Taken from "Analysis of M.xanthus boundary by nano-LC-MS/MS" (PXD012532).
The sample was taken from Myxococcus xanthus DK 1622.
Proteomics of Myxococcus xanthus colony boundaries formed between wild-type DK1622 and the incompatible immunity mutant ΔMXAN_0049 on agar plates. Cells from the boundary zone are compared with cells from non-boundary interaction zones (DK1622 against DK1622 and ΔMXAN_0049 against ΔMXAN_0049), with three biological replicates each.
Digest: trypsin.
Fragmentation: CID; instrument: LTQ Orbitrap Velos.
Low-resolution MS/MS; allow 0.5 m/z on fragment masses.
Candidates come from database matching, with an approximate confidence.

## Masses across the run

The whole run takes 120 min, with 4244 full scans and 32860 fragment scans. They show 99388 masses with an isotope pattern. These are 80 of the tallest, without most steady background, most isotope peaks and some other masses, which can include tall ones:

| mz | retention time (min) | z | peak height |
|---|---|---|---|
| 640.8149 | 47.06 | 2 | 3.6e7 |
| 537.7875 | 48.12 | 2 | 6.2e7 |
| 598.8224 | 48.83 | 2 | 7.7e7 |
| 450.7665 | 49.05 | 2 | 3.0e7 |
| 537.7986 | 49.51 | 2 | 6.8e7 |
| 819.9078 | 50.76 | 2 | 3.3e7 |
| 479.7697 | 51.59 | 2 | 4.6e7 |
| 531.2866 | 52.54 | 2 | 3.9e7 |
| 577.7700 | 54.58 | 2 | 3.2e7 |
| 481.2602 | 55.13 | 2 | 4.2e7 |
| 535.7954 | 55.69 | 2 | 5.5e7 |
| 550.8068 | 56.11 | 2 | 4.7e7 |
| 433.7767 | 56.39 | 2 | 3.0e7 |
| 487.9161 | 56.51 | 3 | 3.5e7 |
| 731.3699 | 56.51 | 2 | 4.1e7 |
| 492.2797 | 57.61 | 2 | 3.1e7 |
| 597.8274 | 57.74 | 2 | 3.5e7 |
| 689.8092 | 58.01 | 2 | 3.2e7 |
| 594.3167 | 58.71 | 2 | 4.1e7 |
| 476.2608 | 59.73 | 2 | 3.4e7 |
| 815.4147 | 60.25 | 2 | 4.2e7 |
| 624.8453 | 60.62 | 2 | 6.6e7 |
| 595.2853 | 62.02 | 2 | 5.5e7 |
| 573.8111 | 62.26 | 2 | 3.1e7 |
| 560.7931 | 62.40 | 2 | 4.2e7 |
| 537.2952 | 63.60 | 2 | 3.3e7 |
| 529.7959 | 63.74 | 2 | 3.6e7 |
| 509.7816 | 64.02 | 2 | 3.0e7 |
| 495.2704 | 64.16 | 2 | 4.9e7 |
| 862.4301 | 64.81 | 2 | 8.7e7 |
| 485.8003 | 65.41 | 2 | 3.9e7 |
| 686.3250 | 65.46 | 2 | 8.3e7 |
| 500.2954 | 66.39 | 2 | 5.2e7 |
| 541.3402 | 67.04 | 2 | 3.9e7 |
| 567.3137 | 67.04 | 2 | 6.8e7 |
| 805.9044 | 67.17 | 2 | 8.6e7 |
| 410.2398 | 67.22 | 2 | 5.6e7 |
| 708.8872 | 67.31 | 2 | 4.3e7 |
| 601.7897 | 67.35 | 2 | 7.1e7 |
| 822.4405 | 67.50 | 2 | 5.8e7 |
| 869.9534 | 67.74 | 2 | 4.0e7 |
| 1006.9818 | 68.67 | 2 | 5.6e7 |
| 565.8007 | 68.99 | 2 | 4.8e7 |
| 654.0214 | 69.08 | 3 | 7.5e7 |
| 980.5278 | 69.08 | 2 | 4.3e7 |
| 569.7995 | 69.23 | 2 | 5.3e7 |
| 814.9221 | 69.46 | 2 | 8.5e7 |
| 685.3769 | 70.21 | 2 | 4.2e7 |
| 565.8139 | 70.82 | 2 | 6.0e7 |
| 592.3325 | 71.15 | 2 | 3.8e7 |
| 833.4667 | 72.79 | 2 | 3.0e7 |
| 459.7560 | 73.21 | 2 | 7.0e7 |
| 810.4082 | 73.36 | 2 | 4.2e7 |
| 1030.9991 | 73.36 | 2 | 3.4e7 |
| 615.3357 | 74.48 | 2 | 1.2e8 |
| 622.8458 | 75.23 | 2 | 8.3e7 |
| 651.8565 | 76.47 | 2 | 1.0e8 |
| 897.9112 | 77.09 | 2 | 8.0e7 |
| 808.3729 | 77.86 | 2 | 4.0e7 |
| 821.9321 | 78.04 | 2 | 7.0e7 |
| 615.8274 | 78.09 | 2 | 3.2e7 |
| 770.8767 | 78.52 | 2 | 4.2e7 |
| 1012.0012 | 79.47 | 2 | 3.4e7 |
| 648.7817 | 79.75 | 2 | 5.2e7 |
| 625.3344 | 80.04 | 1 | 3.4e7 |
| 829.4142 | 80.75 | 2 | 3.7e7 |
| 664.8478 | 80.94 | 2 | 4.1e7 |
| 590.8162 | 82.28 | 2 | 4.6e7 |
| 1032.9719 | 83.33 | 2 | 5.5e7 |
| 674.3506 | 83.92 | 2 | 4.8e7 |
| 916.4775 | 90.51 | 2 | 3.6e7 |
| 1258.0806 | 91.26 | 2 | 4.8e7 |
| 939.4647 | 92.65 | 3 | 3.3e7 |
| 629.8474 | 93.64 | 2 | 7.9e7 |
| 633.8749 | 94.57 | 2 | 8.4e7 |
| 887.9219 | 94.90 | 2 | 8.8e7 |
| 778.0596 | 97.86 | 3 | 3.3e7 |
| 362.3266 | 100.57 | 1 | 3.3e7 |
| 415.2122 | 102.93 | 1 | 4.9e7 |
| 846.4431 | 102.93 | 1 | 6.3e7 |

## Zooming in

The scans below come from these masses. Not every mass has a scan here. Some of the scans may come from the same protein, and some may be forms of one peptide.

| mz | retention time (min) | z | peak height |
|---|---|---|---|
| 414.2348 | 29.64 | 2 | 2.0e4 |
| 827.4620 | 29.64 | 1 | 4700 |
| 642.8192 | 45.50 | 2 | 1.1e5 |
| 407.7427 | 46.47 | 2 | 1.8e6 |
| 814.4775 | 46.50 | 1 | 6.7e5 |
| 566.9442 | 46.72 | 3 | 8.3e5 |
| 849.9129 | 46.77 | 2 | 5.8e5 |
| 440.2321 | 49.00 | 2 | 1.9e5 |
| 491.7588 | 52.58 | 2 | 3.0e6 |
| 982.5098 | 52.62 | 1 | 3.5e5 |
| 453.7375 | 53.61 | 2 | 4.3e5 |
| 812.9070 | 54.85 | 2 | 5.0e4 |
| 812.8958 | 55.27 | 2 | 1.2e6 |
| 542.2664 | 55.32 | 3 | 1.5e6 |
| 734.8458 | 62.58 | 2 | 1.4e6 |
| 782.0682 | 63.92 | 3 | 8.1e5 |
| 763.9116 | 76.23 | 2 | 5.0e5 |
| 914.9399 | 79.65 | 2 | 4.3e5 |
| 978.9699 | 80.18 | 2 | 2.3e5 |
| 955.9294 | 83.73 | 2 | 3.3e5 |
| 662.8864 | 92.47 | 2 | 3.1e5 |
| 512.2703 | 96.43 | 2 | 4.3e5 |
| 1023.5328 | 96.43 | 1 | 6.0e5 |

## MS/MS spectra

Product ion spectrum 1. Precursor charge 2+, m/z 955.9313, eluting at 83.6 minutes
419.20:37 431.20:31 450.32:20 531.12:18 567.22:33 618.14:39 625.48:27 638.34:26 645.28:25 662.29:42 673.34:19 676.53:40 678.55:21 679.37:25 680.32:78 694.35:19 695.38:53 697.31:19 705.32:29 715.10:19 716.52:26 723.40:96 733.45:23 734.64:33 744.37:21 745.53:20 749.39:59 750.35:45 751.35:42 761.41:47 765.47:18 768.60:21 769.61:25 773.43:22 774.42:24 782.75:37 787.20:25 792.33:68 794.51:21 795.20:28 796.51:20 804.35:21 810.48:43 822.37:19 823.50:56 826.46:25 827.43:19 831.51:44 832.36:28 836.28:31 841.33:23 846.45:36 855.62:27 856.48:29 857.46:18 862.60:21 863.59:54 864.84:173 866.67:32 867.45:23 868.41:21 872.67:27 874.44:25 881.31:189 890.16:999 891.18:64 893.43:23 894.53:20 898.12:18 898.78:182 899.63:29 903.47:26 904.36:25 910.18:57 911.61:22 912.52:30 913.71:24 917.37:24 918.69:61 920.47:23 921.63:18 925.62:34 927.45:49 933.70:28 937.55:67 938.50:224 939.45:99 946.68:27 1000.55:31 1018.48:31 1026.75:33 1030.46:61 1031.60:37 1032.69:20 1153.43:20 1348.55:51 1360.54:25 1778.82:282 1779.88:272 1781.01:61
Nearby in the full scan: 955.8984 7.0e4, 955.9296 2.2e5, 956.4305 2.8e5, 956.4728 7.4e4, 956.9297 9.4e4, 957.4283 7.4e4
Marked peaks: no assignments
Putative peptide: unidentified

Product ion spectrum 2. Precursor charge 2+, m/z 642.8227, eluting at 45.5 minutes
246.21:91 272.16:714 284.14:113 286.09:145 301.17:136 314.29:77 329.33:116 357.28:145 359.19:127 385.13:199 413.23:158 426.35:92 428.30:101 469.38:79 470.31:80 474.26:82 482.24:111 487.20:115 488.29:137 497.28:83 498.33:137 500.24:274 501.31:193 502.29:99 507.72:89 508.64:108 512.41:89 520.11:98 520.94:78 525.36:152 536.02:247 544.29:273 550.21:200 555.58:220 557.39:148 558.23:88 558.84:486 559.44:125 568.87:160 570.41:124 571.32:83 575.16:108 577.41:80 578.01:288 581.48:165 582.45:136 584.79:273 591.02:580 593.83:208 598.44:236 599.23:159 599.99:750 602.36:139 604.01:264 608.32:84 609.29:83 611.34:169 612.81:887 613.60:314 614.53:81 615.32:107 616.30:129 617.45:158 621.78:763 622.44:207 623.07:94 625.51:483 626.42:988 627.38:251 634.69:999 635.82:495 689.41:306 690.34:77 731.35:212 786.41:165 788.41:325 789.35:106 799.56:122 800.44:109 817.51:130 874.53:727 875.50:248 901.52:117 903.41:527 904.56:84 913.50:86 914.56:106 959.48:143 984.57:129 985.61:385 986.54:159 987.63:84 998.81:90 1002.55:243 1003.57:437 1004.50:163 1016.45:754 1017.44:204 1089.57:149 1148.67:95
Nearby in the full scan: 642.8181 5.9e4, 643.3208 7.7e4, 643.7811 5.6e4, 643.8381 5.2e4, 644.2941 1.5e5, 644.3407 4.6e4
Marked peaks: no assignments
Putative peptide: unidentified

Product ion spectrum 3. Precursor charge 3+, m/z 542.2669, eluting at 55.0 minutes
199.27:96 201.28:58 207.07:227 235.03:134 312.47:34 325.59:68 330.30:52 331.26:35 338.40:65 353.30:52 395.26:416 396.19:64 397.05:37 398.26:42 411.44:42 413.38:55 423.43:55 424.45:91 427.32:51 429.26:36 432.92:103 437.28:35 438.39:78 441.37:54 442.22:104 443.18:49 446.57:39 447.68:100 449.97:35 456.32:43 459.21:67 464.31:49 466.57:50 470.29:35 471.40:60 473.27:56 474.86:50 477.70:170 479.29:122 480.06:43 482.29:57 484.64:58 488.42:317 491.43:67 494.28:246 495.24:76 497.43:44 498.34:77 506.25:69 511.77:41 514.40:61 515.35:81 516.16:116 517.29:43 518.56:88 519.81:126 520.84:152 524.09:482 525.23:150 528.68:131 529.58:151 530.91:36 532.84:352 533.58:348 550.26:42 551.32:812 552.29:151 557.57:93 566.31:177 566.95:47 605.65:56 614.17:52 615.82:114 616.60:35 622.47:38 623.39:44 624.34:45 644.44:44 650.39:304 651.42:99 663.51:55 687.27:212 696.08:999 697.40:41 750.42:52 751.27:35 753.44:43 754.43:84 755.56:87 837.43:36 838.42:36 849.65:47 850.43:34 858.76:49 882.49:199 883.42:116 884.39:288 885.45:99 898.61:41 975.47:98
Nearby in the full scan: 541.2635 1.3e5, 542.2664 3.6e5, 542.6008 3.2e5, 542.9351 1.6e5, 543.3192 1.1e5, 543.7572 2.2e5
Marked peaks: 395.26 y3 +GYR, 494.28 y4 +V, 551.32 y5 +G, 650.39 y6 +V, 550.26 y10 2+, 696.08 y12 2+ +YQ, 235.03 b2 +SF, 398.26 b3 +Y, 750.42 b6 +QHS, 424.45 b7 2+ +P, 975.47 b8 +Q, 488.42 b8 2+, 566.31 b10 2+ +VG, 615.82 b11 2+ +V, 479.29 b8-H2O 2+, 207.07 a2, 396.19 y3 isotope, 495.24 y4 isotope, 552.29 y5 isotope, 651.42 y6 isotope
Putative peptide: SFYQHSPQVGVGYR
Posterior probability: 0.99
Other contenders: -

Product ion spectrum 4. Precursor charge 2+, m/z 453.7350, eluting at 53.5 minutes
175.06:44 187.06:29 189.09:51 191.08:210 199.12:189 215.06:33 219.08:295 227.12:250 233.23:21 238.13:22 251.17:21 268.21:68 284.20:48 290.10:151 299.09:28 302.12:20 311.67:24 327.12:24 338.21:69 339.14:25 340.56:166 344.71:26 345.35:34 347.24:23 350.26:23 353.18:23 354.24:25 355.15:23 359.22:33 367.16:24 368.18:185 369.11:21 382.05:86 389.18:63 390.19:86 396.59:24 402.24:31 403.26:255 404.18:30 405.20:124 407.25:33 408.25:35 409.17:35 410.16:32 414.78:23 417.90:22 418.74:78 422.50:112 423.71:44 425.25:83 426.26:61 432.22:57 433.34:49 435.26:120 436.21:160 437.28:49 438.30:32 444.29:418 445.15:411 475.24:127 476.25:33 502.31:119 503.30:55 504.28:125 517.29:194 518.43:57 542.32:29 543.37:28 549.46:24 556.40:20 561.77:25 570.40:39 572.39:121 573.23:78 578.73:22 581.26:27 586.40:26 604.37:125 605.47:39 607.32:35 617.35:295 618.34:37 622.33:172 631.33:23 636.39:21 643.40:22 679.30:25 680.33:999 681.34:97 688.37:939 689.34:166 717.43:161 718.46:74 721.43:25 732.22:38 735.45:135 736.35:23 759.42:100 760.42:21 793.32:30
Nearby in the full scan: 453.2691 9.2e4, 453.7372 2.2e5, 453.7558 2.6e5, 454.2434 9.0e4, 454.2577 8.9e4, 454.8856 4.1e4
Marked peaks: 175.06 y1 +R, 617.35 y5, 688.37 y6 +A, 759.42 y7 +A, 219.08 b2 +M[Oxidation]A, 290.10 b3 +A, 631.33 b6 +VEL, 191.08 a2, 444.29 precursor-H2O 2+, 618.34 y5 isotope, 689.34 y6 isotope, 760.42 y7 isotope
Putative peptide: M[Oxidation]AAVELTR
Posterior probability: 0.60
Other contenders: -

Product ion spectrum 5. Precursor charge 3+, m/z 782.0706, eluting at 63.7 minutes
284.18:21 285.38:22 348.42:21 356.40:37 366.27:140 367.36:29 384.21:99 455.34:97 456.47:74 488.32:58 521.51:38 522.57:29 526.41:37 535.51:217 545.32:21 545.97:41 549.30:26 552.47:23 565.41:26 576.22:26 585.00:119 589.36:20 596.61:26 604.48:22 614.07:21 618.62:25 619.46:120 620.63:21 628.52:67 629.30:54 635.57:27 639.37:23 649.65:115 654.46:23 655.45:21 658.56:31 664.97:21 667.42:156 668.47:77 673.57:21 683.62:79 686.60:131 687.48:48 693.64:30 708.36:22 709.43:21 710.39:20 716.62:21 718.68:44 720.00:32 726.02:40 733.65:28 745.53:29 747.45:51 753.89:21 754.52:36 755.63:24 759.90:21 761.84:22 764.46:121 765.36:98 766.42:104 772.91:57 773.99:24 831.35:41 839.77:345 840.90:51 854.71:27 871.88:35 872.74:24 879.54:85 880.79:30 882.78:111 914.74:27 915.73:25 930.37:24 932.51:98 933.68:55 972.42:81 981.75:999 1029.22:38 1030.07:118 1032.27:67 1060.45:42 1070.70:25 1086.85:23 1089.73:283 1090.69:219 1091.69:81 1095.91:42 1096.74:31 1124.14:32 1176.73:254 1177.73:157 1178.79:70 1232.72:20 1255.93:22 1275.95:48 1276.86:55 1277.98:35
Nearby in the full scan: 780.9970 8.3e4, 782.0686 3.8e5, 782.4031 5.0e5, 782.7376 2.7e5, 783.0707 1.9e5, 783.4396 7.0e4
Marked peaks: 488.32 y5, 766.42 y7 +YD, 879.54 y8 +L, 1089.73 y10 +PL, 1176.73 y11 +S, 839.77 y16 2+, 1124.14 y23 2+, 384.21 b5, 667.42 b8 +PGE, 764.46 b9 +P, 932.51 b11 +PA, 535.51 b12 2+ +H, 585.00 b13 2+ +V, 366.27 b5-H2O, 619.46 b14-H2O 2+, 367.36 b5-H2O isotope, 668.47 b8 isotope, 933.68 b11 isotope, 1090.69 y10 isotope, 1177.73 y11 isotope
Putative peptide: PGAGTPGEPPAHVSPLLYDAQAAK
Posterior probability: 0.99
Other contenders: -

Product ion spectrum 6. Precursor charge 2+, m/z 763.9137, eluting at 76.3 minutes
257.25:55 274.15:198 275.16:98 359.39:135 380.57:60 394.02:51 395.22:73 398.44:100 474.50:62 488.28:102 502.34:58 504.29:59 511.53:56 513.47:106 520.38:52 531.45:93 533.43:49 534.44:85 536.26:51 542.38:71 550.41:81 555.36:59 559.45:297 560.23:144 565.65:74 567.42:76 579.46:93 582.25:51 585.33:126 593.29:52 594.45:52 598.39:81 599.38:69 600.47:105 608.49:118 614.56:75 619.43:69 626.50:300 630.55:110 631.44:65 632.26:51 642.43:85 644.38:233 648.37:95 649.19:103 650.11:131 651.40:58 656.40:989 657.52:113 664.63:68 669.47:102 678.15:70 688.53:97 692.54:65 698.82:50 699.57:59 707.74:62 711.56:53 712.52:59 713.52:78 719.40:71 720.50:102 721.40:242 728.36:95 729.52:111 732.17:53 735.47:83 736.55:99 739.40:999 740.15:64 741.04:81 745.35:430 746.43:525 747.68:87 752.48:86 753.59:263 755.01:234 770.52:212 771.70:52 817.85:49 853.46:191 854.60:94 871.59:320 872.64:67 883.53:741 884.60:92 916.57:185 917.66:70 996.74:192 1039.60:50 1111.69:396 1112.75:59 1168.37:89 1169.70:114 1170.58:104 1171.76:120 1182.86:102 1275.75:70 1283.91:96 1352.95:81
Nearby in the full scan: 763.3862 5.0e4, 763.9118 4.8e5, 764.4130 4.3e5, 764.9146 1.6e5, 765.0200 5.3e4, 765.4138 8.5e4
Marked peaks: 359.39 y3 +LAR, 488.28 y4 +E, 559.45 y5 +A, 656.40 y6 +P, 770.52 y7 +N, 883.53 y8 +L, 996.74 y9 +L, 1111.69 y10 +D, 1182.86 y11 +A, 1283.91 y12 +T, 642.43 y12 2+, 678.15 y13 2+ +A, 531.45 b6, 644.38 b7 +L, 871.59 b9 +LN, 1039.60 b11 +PA, 542.38 y5-NH3, 752.48 y7-H2O, 626.50 b7-H2O, 739.40 b8-H2O, 853.46 b9-H2O, 729.52 a8, 755.01 precursor-H2O 2+, 657.52 y6 isotope, 771.70 y7 isotope, 854.60 b9-H2O isotope, 872.64 b9 isotope, 884.60 y8 isotope, 1112.75 y10 isotope
Putative peptide: ATATADLLNPAELAR
Posterior probability: 0.99
Other contenders: -

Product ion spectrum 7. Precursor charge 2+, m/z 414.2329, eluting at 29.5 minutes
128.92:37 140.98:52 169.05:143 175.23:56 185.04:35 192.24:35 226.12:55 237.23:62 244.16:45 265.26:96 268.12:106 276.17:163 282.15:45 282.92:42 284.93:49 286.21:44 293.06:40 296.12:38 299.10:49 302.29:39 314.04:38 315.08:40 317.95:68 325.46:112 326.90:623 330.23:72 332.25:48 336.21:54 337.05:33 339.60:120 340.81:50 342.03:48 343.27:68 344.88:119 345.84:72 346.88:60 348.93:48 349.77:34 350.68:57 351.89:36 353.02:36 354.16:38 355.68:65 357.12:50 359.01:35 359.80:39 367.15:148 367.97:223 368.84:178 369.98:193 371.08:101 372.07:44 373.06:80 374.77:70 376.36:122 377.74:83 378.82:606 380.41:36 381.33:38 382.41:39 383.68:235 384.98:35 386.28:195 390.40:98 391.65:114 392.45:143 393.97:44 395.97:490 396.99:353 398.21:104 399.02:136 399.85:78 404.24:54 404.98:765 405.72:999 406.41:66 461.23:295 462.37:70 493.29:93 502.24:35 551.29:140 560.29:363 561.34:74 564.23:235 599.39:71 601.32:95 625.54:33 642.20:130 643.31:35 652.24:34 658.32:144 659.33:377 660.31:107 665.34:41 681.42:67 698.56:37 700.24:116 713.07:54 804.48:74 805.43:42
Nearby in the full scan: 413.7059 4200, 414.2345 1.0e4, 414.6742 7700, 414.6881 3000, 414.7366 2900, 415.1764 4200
Marked peaks: 461.23 y4, 560.29 y5 +V, 659.33 y6 +V, 378.82 y7 2+ +P, 169.05 b2 +AP, 268.12 b3 +V, 367.15 b4 +V, 681.42 b7 +AQD, 140.98 a2, 404.98 precursor-H2O 2+, 462.37 y4 isotope, 561.34 y5 isotope, 660.31 y6 isotope
Putative peptide: APVVAQDK
Posterior probability: 0.90
Other contenders: -

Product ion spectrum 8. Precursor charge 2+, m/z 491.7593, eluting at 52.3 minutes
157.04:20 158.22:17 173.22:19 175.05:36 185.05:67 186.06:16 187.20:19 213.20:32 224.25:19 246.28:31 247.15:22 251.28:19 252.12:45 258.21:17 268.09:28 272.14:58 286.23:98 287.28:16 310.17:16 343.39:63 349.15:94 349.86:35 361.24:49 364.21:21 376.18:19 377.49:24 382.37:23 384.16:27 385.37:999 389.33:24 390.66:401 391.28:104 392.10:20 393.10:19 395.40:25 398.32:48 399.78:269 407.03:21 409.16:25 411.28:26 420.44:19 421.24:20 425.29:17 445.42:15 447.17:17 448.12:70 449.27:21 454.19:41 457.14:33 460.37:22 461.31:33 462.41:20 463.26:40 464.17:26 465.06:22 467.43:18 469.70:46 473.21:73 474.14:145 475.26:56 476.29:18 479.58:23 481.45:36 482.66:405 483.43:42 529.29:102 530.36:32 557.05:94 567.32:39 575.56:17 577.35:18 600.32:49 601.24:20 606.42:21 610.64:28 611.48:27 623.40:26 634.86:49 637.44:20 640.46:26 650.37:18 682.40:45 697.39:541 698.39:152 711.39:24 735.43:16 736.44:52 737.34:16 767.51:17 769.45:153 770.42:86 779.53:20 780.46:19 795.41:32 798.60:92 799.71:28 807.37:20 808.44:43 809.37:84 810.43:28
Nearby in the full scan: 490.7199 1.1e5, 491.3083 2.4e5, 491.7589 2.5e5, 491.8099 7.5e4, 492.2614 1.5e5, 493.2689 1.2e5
Marked peaks: 175.05 y1 +R, 272.14 y2 +P, 529.29 y4 +WA, 600.32 y5 +A, 697.39 y6 +P, 349.15 y6 2+, 798.60 y7 +T, 399.78 y7 2+, 185.05 b2 +SP, 286.23 b3 +T, 454.19 b5 +PA, 711.39 b7 +WA, 808.44 b8 +P, 268.09 b3-H2O, 482.66 precursor-H2O 2+, 530.36 y4 isotope, 601.24 y5 isotope, 698.39 y6 isotope, 799.71 y7 isotope
Putative peptide: SPTPAWAPR
Posterior probability: 0.99
Other contenders: -

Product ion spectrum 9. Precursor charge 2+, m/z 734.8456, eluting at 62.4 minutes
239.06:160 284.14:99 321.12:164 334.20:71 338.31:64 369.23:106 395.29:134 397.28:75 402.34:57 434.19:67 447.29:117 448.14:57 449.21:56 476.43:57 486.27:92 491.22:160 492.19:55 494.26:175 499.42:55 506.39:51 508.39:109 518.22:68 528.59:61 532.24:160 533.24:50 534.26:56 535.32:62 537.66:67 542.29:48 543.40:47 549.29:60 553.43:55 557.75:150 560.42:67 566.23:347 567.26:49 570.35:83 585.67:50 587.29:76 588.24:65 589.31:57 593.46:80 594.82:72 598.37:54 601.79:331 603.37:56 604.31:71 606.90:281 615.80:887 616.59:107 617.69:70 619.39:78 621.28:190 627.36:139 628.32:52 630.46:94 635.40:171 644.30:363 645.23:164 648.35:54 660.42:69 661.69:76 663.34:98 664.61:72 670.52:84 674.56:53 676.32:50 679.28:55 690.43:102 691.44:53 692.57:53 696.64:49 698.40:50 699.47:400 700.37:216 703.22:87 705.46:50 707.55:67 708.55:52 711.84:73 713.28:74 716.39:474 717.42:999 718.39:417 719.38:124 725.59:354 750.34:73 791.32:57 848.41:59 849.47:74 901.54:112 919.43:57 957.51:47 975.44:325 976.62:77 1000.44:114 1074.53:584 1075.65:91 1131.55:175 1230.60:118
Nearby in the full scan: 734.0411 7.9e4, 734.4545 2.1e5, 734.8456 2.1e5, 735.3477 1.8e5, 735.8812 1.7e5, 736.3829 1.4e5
Against scan 3, the neutral mass is about 156.10 Da lighter. Shared peaks include scan 3's b6, b8, b10 2+ and b11 2+. Moved by the same mass: scan 3's y3 to 239.06 (y2 here), y4 to 338.31 (y3 here), y5 to 395.29 (y4 here), y6 to 494.26 (y5 here).
Marked peaks: 239.06 y2 +GY, 338.31 y3 +V, 395.29 y4 +G, 494.26 y5 +V, 719.38 y7 +PQ, 663.34 b5, 750.34 b6 +S, 975.44 b8 +PQ, 1074.53 b9 +V, 1131.55 b10 +G, 566.23 b10 2+, 1230.60 b11 +V, 615.80 b11 2+, 644.30 b12 2+ +G, 321.12 y3-NH3, 604.31 y6-H2O, 957.51 b8-H2O, 635.40 a5 or b12-H2O 2+, 725.59 precursor-H2O 2+, 976.62 b8 isotope, 1075.65 b9 isotope
Putative peptide: SFYQHSPQVGVGY
Posterior probability: 0.99
Other contenders: -

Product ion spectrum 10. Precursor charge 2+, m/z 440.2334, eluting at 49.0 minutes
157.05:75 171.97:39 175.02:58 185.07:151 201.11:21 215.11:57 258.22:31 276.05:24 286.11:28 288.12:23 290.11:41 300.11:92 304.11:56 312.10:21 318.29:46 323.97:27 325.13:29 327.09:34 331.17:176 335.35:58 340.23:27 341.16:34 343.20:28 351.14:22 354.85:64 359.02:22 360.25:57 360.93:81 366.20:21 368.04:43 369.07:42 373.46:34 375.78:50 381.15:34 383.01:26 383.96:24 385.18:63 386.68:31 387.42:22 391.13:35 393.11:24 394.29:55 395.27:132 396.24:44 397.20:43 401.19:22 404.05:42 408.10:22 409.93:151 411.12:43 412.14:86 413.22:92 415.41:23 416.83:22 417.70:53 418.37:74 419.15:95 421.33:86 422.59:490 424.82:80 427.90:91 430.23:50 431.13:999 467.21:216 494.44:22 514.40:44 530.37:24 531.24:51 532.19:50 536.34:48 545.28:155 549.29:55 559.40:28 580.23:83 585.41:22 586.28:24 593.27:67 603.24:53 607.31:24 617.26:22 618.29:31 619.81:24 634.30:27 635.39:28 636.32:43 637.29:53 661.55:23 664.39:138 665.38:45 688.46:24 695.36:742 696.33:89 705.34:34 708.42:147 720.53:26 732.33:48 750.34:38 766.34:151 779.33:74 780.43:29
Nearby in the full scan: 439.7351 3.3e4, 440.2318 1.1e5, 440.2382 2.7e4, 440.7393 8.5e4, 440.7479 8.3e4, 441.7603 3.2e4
Marked peaks: 175.02 y1 +R, 304.11 y2 +E, 467.21 y3 +Y, 580.23 y4 +L, 695.36 y5 +D, 766.34 y6 +A, 185.07 b2 +IA, 300.11 b3 +D, 413.22 b4 +L, 705.34 b6 +YE, 286.11 y2-H2O, 395.27 b4-H2O, 431.13 precursor-H2O 2+, 396.24 b4-H2O isotope, 696.33 y5 isotope
Putative peptide: IADLYER
Posterior probability: 0.99
Other contenders: -

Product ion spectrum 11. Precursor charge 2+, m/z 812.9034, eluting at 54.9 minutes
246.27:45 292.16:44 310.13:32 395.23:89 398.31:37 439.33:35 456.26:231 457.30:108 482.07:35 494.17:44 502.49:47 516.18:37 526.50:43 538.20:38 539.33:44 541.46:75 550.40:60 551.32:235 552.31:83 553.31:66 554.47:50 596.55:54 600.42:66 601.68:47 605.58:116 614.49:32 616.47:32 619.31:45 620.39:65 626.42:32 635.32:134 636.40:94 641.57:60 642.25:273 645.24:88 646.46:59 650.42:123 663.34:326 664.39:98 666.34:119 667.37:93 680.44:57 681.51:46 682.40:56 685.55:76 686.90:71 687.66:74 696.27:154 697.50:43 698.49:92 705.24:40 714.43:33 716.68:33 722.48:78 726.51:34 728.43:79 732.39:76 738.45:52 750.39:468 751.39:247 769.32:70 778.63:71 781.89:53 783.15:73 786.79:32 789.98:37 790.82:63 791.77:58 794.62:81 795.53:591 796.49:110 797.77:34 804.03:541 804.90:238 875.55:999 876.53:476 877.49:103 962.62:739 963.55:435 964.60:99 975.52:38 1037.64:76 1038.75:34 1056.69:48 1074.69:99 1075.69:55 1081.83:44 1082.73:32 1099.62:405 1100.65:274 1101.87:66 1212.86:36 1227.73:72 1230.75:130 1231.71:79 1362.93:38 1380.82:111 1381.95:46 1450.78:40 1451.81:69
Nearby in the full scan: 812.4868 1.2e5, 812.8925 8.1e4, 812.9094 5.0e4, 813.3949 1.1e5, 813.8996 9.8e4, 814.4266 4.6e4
Same neutral mass as scan 3, in a different charge state and at about the same time. The peaks in common include scan 3's b3, b6, b8, y3, y5, y6 and y10 2+.
Marked peaks: 395.23 y3 +GYR, 551.32 y5 +GV, 650.42 y6 +V, 778.63 y7 +Q, 875.55 y8 +P, 962.62 y9 +S, 1099.62 y10 +H, 550.40 y10 2+, 1227.73 y11 +Q, 398.31 b3 +SFY, 663.34 b5 +QH, 750.39 b6 +S, 975.52 b8 +PQ, 1074.69 b9 +V, 1230.75 b11 +GV, 1450.78 b13 +GY, 605.58 y11-H2O 2+, 645.24 b5-H2O, 732.39 b6-H2O, 635.32 a5, 722.48 a6, 804.03 precursor-H2O 2+, 552.31 y5 isotope, 664.39 b5 isotope, 751.39 b6 isotope, 876.53 y8 isotope, 963.55 y9 isotope, 1075.69 b9 isotope, 1100.65 y10 isotope, 1231.71 b11 isotope
Putative peptide: SFYQHSPQVGVGYR
Posterior probability: 0.99
Other contenders: -

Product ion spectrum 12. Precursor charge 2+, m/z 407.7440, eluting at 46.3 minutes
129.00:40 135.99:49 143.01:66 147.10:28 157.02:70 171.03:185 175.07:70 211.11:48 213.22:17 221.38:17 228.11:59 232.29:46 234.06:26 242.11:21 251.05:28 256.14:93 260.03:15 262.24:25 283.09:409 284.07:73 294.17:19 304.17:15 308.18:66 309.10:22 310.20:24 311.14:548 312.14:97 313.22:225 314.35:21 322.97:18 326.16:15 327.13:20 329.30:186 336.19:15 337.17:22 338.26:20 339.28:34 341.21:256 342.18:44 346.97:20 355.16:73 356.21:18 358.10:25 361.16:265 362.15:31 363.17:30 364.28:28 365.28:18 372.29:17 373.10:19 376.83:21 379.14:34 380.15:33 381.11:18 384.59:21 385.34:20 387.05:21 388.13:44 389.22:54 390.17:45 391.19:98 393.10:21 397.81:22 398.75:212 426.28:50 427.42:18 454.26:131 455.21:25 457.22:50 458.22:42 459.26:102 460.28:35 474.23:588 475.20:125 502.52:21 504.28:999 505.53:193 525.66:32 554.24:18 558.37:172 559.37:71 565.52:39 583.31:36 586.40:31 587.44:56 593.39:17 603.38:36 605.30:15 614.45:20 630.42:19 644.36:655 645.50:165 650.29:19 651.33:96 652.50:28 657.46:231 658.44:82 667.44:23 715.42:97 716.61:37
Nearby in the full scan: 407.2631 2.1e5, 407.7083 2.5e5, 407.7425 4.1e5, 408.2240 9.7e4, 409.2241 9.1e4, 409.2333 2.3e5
Marked peaks: 175.07 y1 +R, 361.16 y3 +EG, 474.23 y4 +I, 644.36 y6 +GL, 715.42 y7 +A, 171.03 b2 +VA, 228.11 b3 +G, 341.21 b4 +L, 454.26 b5 +I, 583.31 b6 +E, 457.22 y4-NH3, 143.01 a2, 313.22 a4, 398.75 precursor-H2O 2+, 362.15 y3 isotope, 455.21 b5 isotope, 475.20 y4 isotope, 645.50 y6 isotope, 716.61 y7 isotope
Putative peptide: VAGLIEGR
Posterior probability: 0.99
Other contenders: -

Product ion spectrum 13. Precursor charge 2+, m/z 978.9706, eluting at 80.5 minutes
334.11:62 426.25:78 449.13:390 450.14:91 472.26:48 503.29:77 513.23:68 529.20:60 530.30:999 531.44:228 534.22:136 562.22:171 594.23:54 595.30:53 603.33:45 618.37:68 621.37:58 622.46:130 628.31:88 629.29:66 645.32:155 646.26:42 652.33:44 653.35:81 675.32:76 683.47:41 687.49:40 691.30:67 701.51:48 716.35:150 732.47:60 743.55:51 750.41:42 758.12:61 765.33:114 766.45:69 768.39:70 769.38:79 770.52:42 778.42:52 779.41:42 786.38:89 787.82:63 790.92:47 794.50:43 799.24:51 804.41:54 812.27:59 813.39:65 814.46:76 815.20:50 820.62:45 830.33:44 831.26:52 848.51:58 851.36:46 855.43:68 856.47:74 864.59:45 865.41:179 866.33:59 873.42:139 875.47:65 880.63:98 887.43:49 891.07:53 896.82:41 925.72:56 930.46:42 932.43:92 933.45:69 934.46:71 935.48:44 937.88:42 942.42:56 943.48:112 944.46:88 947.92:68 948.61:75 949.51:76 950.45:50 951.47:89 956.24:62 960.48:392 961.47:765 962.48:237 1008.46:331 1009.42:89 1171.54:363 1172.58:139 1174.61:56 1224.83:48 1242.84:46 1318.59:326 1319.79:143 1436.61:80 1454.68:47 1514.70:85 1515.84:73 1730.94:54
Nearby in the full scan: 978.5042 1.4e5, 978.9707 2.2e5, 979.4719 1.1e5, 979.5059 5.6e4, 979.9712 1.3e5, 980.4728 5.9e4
Marked peaks: 503.29 y5, 618.37 y6 +D, 765.33 y7 +F, 951.47 y9 +AD, 1008.46 y10 +G, 1171.54 y11 +Y, 1318.59 y12 +F, 1514.70 y14 +PV, 865.41 y17 2+ +TGG, 786.38 b8, 949.51 b9 +Y, 1454.68 b14, 934.46 y9-NH3, 426.25 b5-NH3, 621.37 b7-H2O, 622.46 b7-NH3, 768.39 b8-H2O, 769.38 b8-NH3, 932.43 b9-NH3, 1174.61 b12-H2O, 1436.61 b14-H2O, 766.45 y7 isotope, 770.52 b8-NH3 isotope, 935.48 y9-NH3 isotope, 950.45 b9 isotope, 1009.42 y10 isotope, 1172.58 y11 isotope, 1319.79 y12 isotope, 1515.84 y14 isotope
Putative peptide: QVTGGPVFYGADFDGGLEK
Posterior probability: 0.99
Other contenders: -

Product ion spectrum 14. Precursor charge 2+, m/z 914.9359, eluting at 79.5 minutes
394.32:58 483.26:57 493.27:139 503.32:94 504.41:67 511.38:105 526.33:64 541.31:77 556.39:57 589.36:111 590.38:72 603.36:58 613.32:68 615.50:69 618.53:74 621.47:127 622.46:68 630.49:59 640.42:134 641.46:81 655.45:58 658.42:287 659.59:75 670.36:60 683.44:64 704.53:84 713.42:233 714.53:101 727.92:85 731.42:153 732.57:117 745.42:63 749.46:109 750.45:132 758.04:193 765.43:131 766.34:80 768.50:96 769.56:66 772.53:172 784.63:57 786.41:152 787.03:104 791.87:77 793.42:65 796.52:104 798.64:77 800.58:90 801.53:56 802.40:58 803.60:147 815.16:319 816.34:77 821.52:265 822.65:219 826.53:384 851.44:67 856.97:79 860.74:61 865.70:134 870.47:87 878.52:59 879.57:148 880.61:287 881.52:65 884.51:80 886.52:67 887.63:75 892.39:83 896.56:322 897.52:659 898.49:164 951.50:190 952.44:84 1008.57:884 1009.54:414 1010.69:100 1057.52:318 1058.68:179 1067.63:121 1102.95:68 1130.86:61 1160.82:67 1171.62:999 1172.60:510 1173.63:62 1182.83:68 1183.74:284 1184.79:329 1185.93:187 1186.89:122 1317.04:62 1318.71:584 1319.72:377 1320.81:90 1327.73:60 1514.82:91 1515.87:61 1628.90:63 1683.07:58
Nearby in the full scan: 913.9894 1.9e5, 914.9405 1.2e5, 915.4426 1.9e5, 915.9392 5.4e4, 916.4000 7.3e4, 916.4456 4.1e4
Relative to scan 13, the neutral mass is about 128.07 Da lighter. Recurring here: scan 13's y6, y7, y9, y10, y11, y12, y14 and y17 2+. Moved by the same mass: scan 13's b8 to 658.42 (b7 here), b9 to 821.52 (b8 here).
Marked peaks: 503.32 y5, 618.53 y6 +D, 765.43 y7 +F, 880.61 y8 +D, 951.50 y9 +A, 1008.57 y10 +G, 1171.62 y11 +Y, 1318.71 y12 +F, 1514.82 y14 +PV, 758.04 y14 2+, 786.41 y15 2+ +G, 1628.90 y16 +G, 815.16 y16 2+, 865.70 y17 2+ +T, 511.38 b6, 658.42 b7 +F, 821.52 b8 +Y, 878.52 b9 +G, 394.32 b5-H2O, 493.27 b6-H2O, 640.42 b7-H2O, 803.60 b8-H2O, 630.49 a7, 793.42 a8, 659.59 b7 isotope, 766.34 y7 isotope, 881.52 y8 isotope, 952.44 y9 isotope, 1009.54 y10 isotope, 1172.60 y11 isotope, 1319.72 y12 isotope, 1515.87 y14 isotope
Putative peptide: VTGGPVFYGADFDGGLEK
Posterior probability: 0.99
Other contenders: -

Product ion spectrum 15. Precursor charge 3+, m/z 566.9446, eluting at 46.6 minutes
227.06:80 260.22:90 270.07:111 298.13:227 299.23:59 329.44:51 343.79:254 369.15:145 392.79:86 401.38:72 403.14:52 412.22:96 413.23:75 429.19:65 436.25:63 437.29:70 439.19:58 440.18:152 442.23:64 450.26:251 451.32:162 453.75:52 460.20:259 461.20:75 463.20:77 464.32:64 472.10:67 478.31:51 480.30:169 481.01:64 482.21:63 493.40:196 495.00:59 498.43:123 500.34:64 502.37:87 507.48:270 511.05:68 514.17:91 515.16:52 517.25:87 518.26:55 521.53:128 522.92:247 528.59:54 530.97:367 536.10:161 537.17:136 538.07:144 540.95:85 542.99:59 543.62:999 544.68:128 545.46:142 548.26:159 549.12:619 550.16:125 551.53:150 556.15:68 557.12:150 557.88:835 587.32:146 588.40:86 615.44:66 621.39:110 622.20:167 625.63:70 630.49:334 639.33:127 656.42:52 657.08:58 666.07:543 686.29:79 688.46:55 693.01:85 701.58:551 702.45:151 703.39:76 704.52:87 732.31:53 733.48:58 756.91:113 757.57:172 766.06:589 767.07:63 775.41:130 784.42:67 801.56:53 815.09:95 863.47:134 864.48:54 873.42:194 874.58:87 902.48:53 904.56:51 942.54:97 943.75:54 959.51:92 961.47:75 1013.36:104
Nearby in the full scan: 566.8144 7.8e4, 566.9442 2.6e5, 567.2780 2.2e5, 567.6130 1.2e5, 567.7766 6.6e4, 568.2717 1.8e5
Marked peaks: 450.26 y3 +FQR, 587.32 y4 +H, 686.29 y5 +V, 343.79 y5 2+, 902.48 y7 +TD, 959.51 y8 +G, 480.30 y8 2+, 530.97 y9 2+ +T, 630.49 y11 2+ +QA, 666.07 y12 2+ +A, 701.58 y13 2+ +A, 766.06 y14 2+ +E, 543.62 y15 3+ +P, 298.13 b3 +APE, 369.15 b4 +A, 440.18 b5 +A, 639.33 b7 +QA, 1013.36 b11, 507.48 b11 2+, 498.43 b11-H2O 2+, 270.07 a3, 621.39 b7-H2O or y11-H2O 2+
Putative peptide: APEAAQATGTDVHFQR
Posterior probability: 0.99
Other contenders: -

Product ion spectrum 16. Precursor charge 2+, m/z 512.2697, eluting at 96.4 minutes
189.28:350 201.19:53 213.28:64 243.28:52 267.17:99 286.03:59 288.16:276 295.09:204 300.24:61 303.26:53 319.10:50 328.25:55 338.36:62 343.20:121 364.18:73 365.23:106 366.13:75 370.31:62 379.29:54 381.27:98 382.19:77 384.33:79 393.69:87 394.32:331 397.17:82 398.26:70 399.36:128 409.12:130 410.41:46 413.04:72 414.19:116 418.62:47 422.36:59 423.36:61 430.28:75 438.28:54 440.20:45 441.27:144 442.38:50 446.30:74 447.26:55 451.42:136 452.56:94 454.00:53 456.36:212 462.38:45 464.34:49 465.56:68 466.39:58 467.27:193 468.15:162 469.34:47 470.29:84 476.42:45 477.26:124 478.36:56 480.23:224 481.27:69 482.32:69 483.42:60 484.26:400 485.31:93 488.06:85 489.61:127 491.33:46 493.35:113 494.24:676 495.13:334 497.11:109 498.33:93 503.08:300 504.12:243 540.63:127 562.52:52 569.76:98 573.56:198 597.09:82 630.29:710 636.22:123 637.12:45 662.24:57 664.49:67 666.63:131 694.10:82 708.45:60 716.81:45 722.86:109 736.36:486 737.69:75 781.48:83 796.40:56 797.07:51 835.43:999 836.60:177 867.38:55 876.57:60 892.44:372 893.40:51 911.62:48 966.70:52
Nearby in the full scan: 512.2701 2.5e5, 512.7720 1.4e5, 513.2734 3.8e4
Marked peaks: 189.28 y2 +GL, 288.16 y3 +V, 630.29 y7, 876.57 y9 +FV, 295.09 b2 +FF, 394.32 b3 +V, 736.36 b7, 835.43 b8 +V, 892.44 b9 +G, 267.17 a2, 480.23 a5, 503.08 precursor-H2O 2+, 836.60 b8 isotope, 893.40 b9 isotope
Putative peptide: FFVGGPMVGL
Posterior probability: 0.99
Other contenders: -

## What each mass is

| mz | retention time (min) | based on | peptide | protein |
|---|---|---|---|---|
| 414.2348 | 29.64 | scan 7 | APVVAQDK | Lipoprotein (Q1DCM4) |
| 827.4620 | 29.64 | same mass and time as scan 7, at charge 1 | APVVAQDK | Lipoprotein (Q1DCM4) |
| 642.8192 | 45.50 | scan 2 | no label | - |
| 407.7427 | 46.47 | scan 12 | VAGLIEGR | Lipoprotein (Q1D450) |
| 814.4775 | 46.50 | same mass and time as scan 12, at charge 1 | VAGLIEGR | Lipoprotein (Q1D450) |
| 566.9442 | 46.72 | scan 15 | APEAAQATGTDVHFQR | Lipoprotein (Q1DCM4) |
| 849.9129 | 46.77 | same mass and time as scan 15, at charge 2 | APEAAQATGTDVHFQR | Lipoprotein (Q1DCM4) |
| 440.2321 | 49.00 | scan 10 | IADLYER | FAS1-like dehydratase domain-containing protein (Q1D7Z6) |
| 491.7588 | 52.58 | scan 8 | SPTPAWAPR | Lipoprotein (Q1D450) |
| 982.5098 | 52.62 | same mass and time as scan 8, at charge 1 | SPTPAWAPR | Lipoprotein (Q1D450) |
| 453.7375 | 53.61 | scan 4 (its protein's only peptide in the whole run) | M[Oxidation]AAVELTR (uncertain) | Amine oxidase domain-containing protein (Q1DD30), if the peptide is right (rests on one peptide) |
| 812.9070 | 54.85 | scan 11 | SFYQHSPQVGVGYR | Lipoprotein (Q1D450) |
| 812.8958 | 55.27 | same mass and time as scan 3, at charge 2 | SFYQHSPQVGVGYR | Lipoprotein (Q1D450) |
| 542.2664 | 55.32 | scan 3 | SFYQHSPQVGVGYR | Lipoprotein (Q1D450) |
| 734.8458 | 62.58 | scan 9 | SFYQHSPQVGVGY | Lipoprotein (Q1D450) |
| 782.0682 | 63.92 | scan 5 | PGAGTPGEPPAHVSPLLYDAQAAK | FAS1-like dehydratase domain-containing protein (Q1D7Z6) |
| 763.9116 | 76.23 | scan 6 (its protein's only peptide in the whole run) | ATATADLLNPAELAR | mug (rests on one peptide) |
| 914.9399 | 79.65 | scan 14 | VTGGPVFYGADFDGGLEK | Lipoprotein (Q1D450) |
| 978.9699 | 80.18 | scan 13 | QVTGGPVFYGADFDGGLEK | Lipoprotein (Q1D450) |
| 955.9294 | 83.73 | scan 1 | no label | - |
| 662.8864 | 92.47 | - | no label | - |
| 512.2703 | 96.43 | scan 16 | FFVGGPMVGL | Lipoprotein (Q1D450) |
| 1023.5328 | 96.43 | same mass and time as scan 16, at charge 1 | FFVGGPMVGL | Lipoprotein (Q1D450) |

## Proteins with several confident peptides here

- Scans 3, 8, 9, 11, 12, 13, 14 and 16: 7 peptides of Lipoprotein (MXAN_4400, Q1D450). These scans cover residues 32-40, 101-114, 126-144, 148-155 and 187-196 of its 201 residues.
- Scans 5 and 10: 2 peptides of FAS1-like dehydratase domain-containing protein (MXAN_3018, Q1D7Z6). These scans cover residues 36-59 and 122-128 of its 159 residues.
- Scans 7 and 15: 2 peptides of Lipoprotein (MXAN_1342, Q1DCM4). These scans cover residues 261-276 and 432-439 of its 448 residues.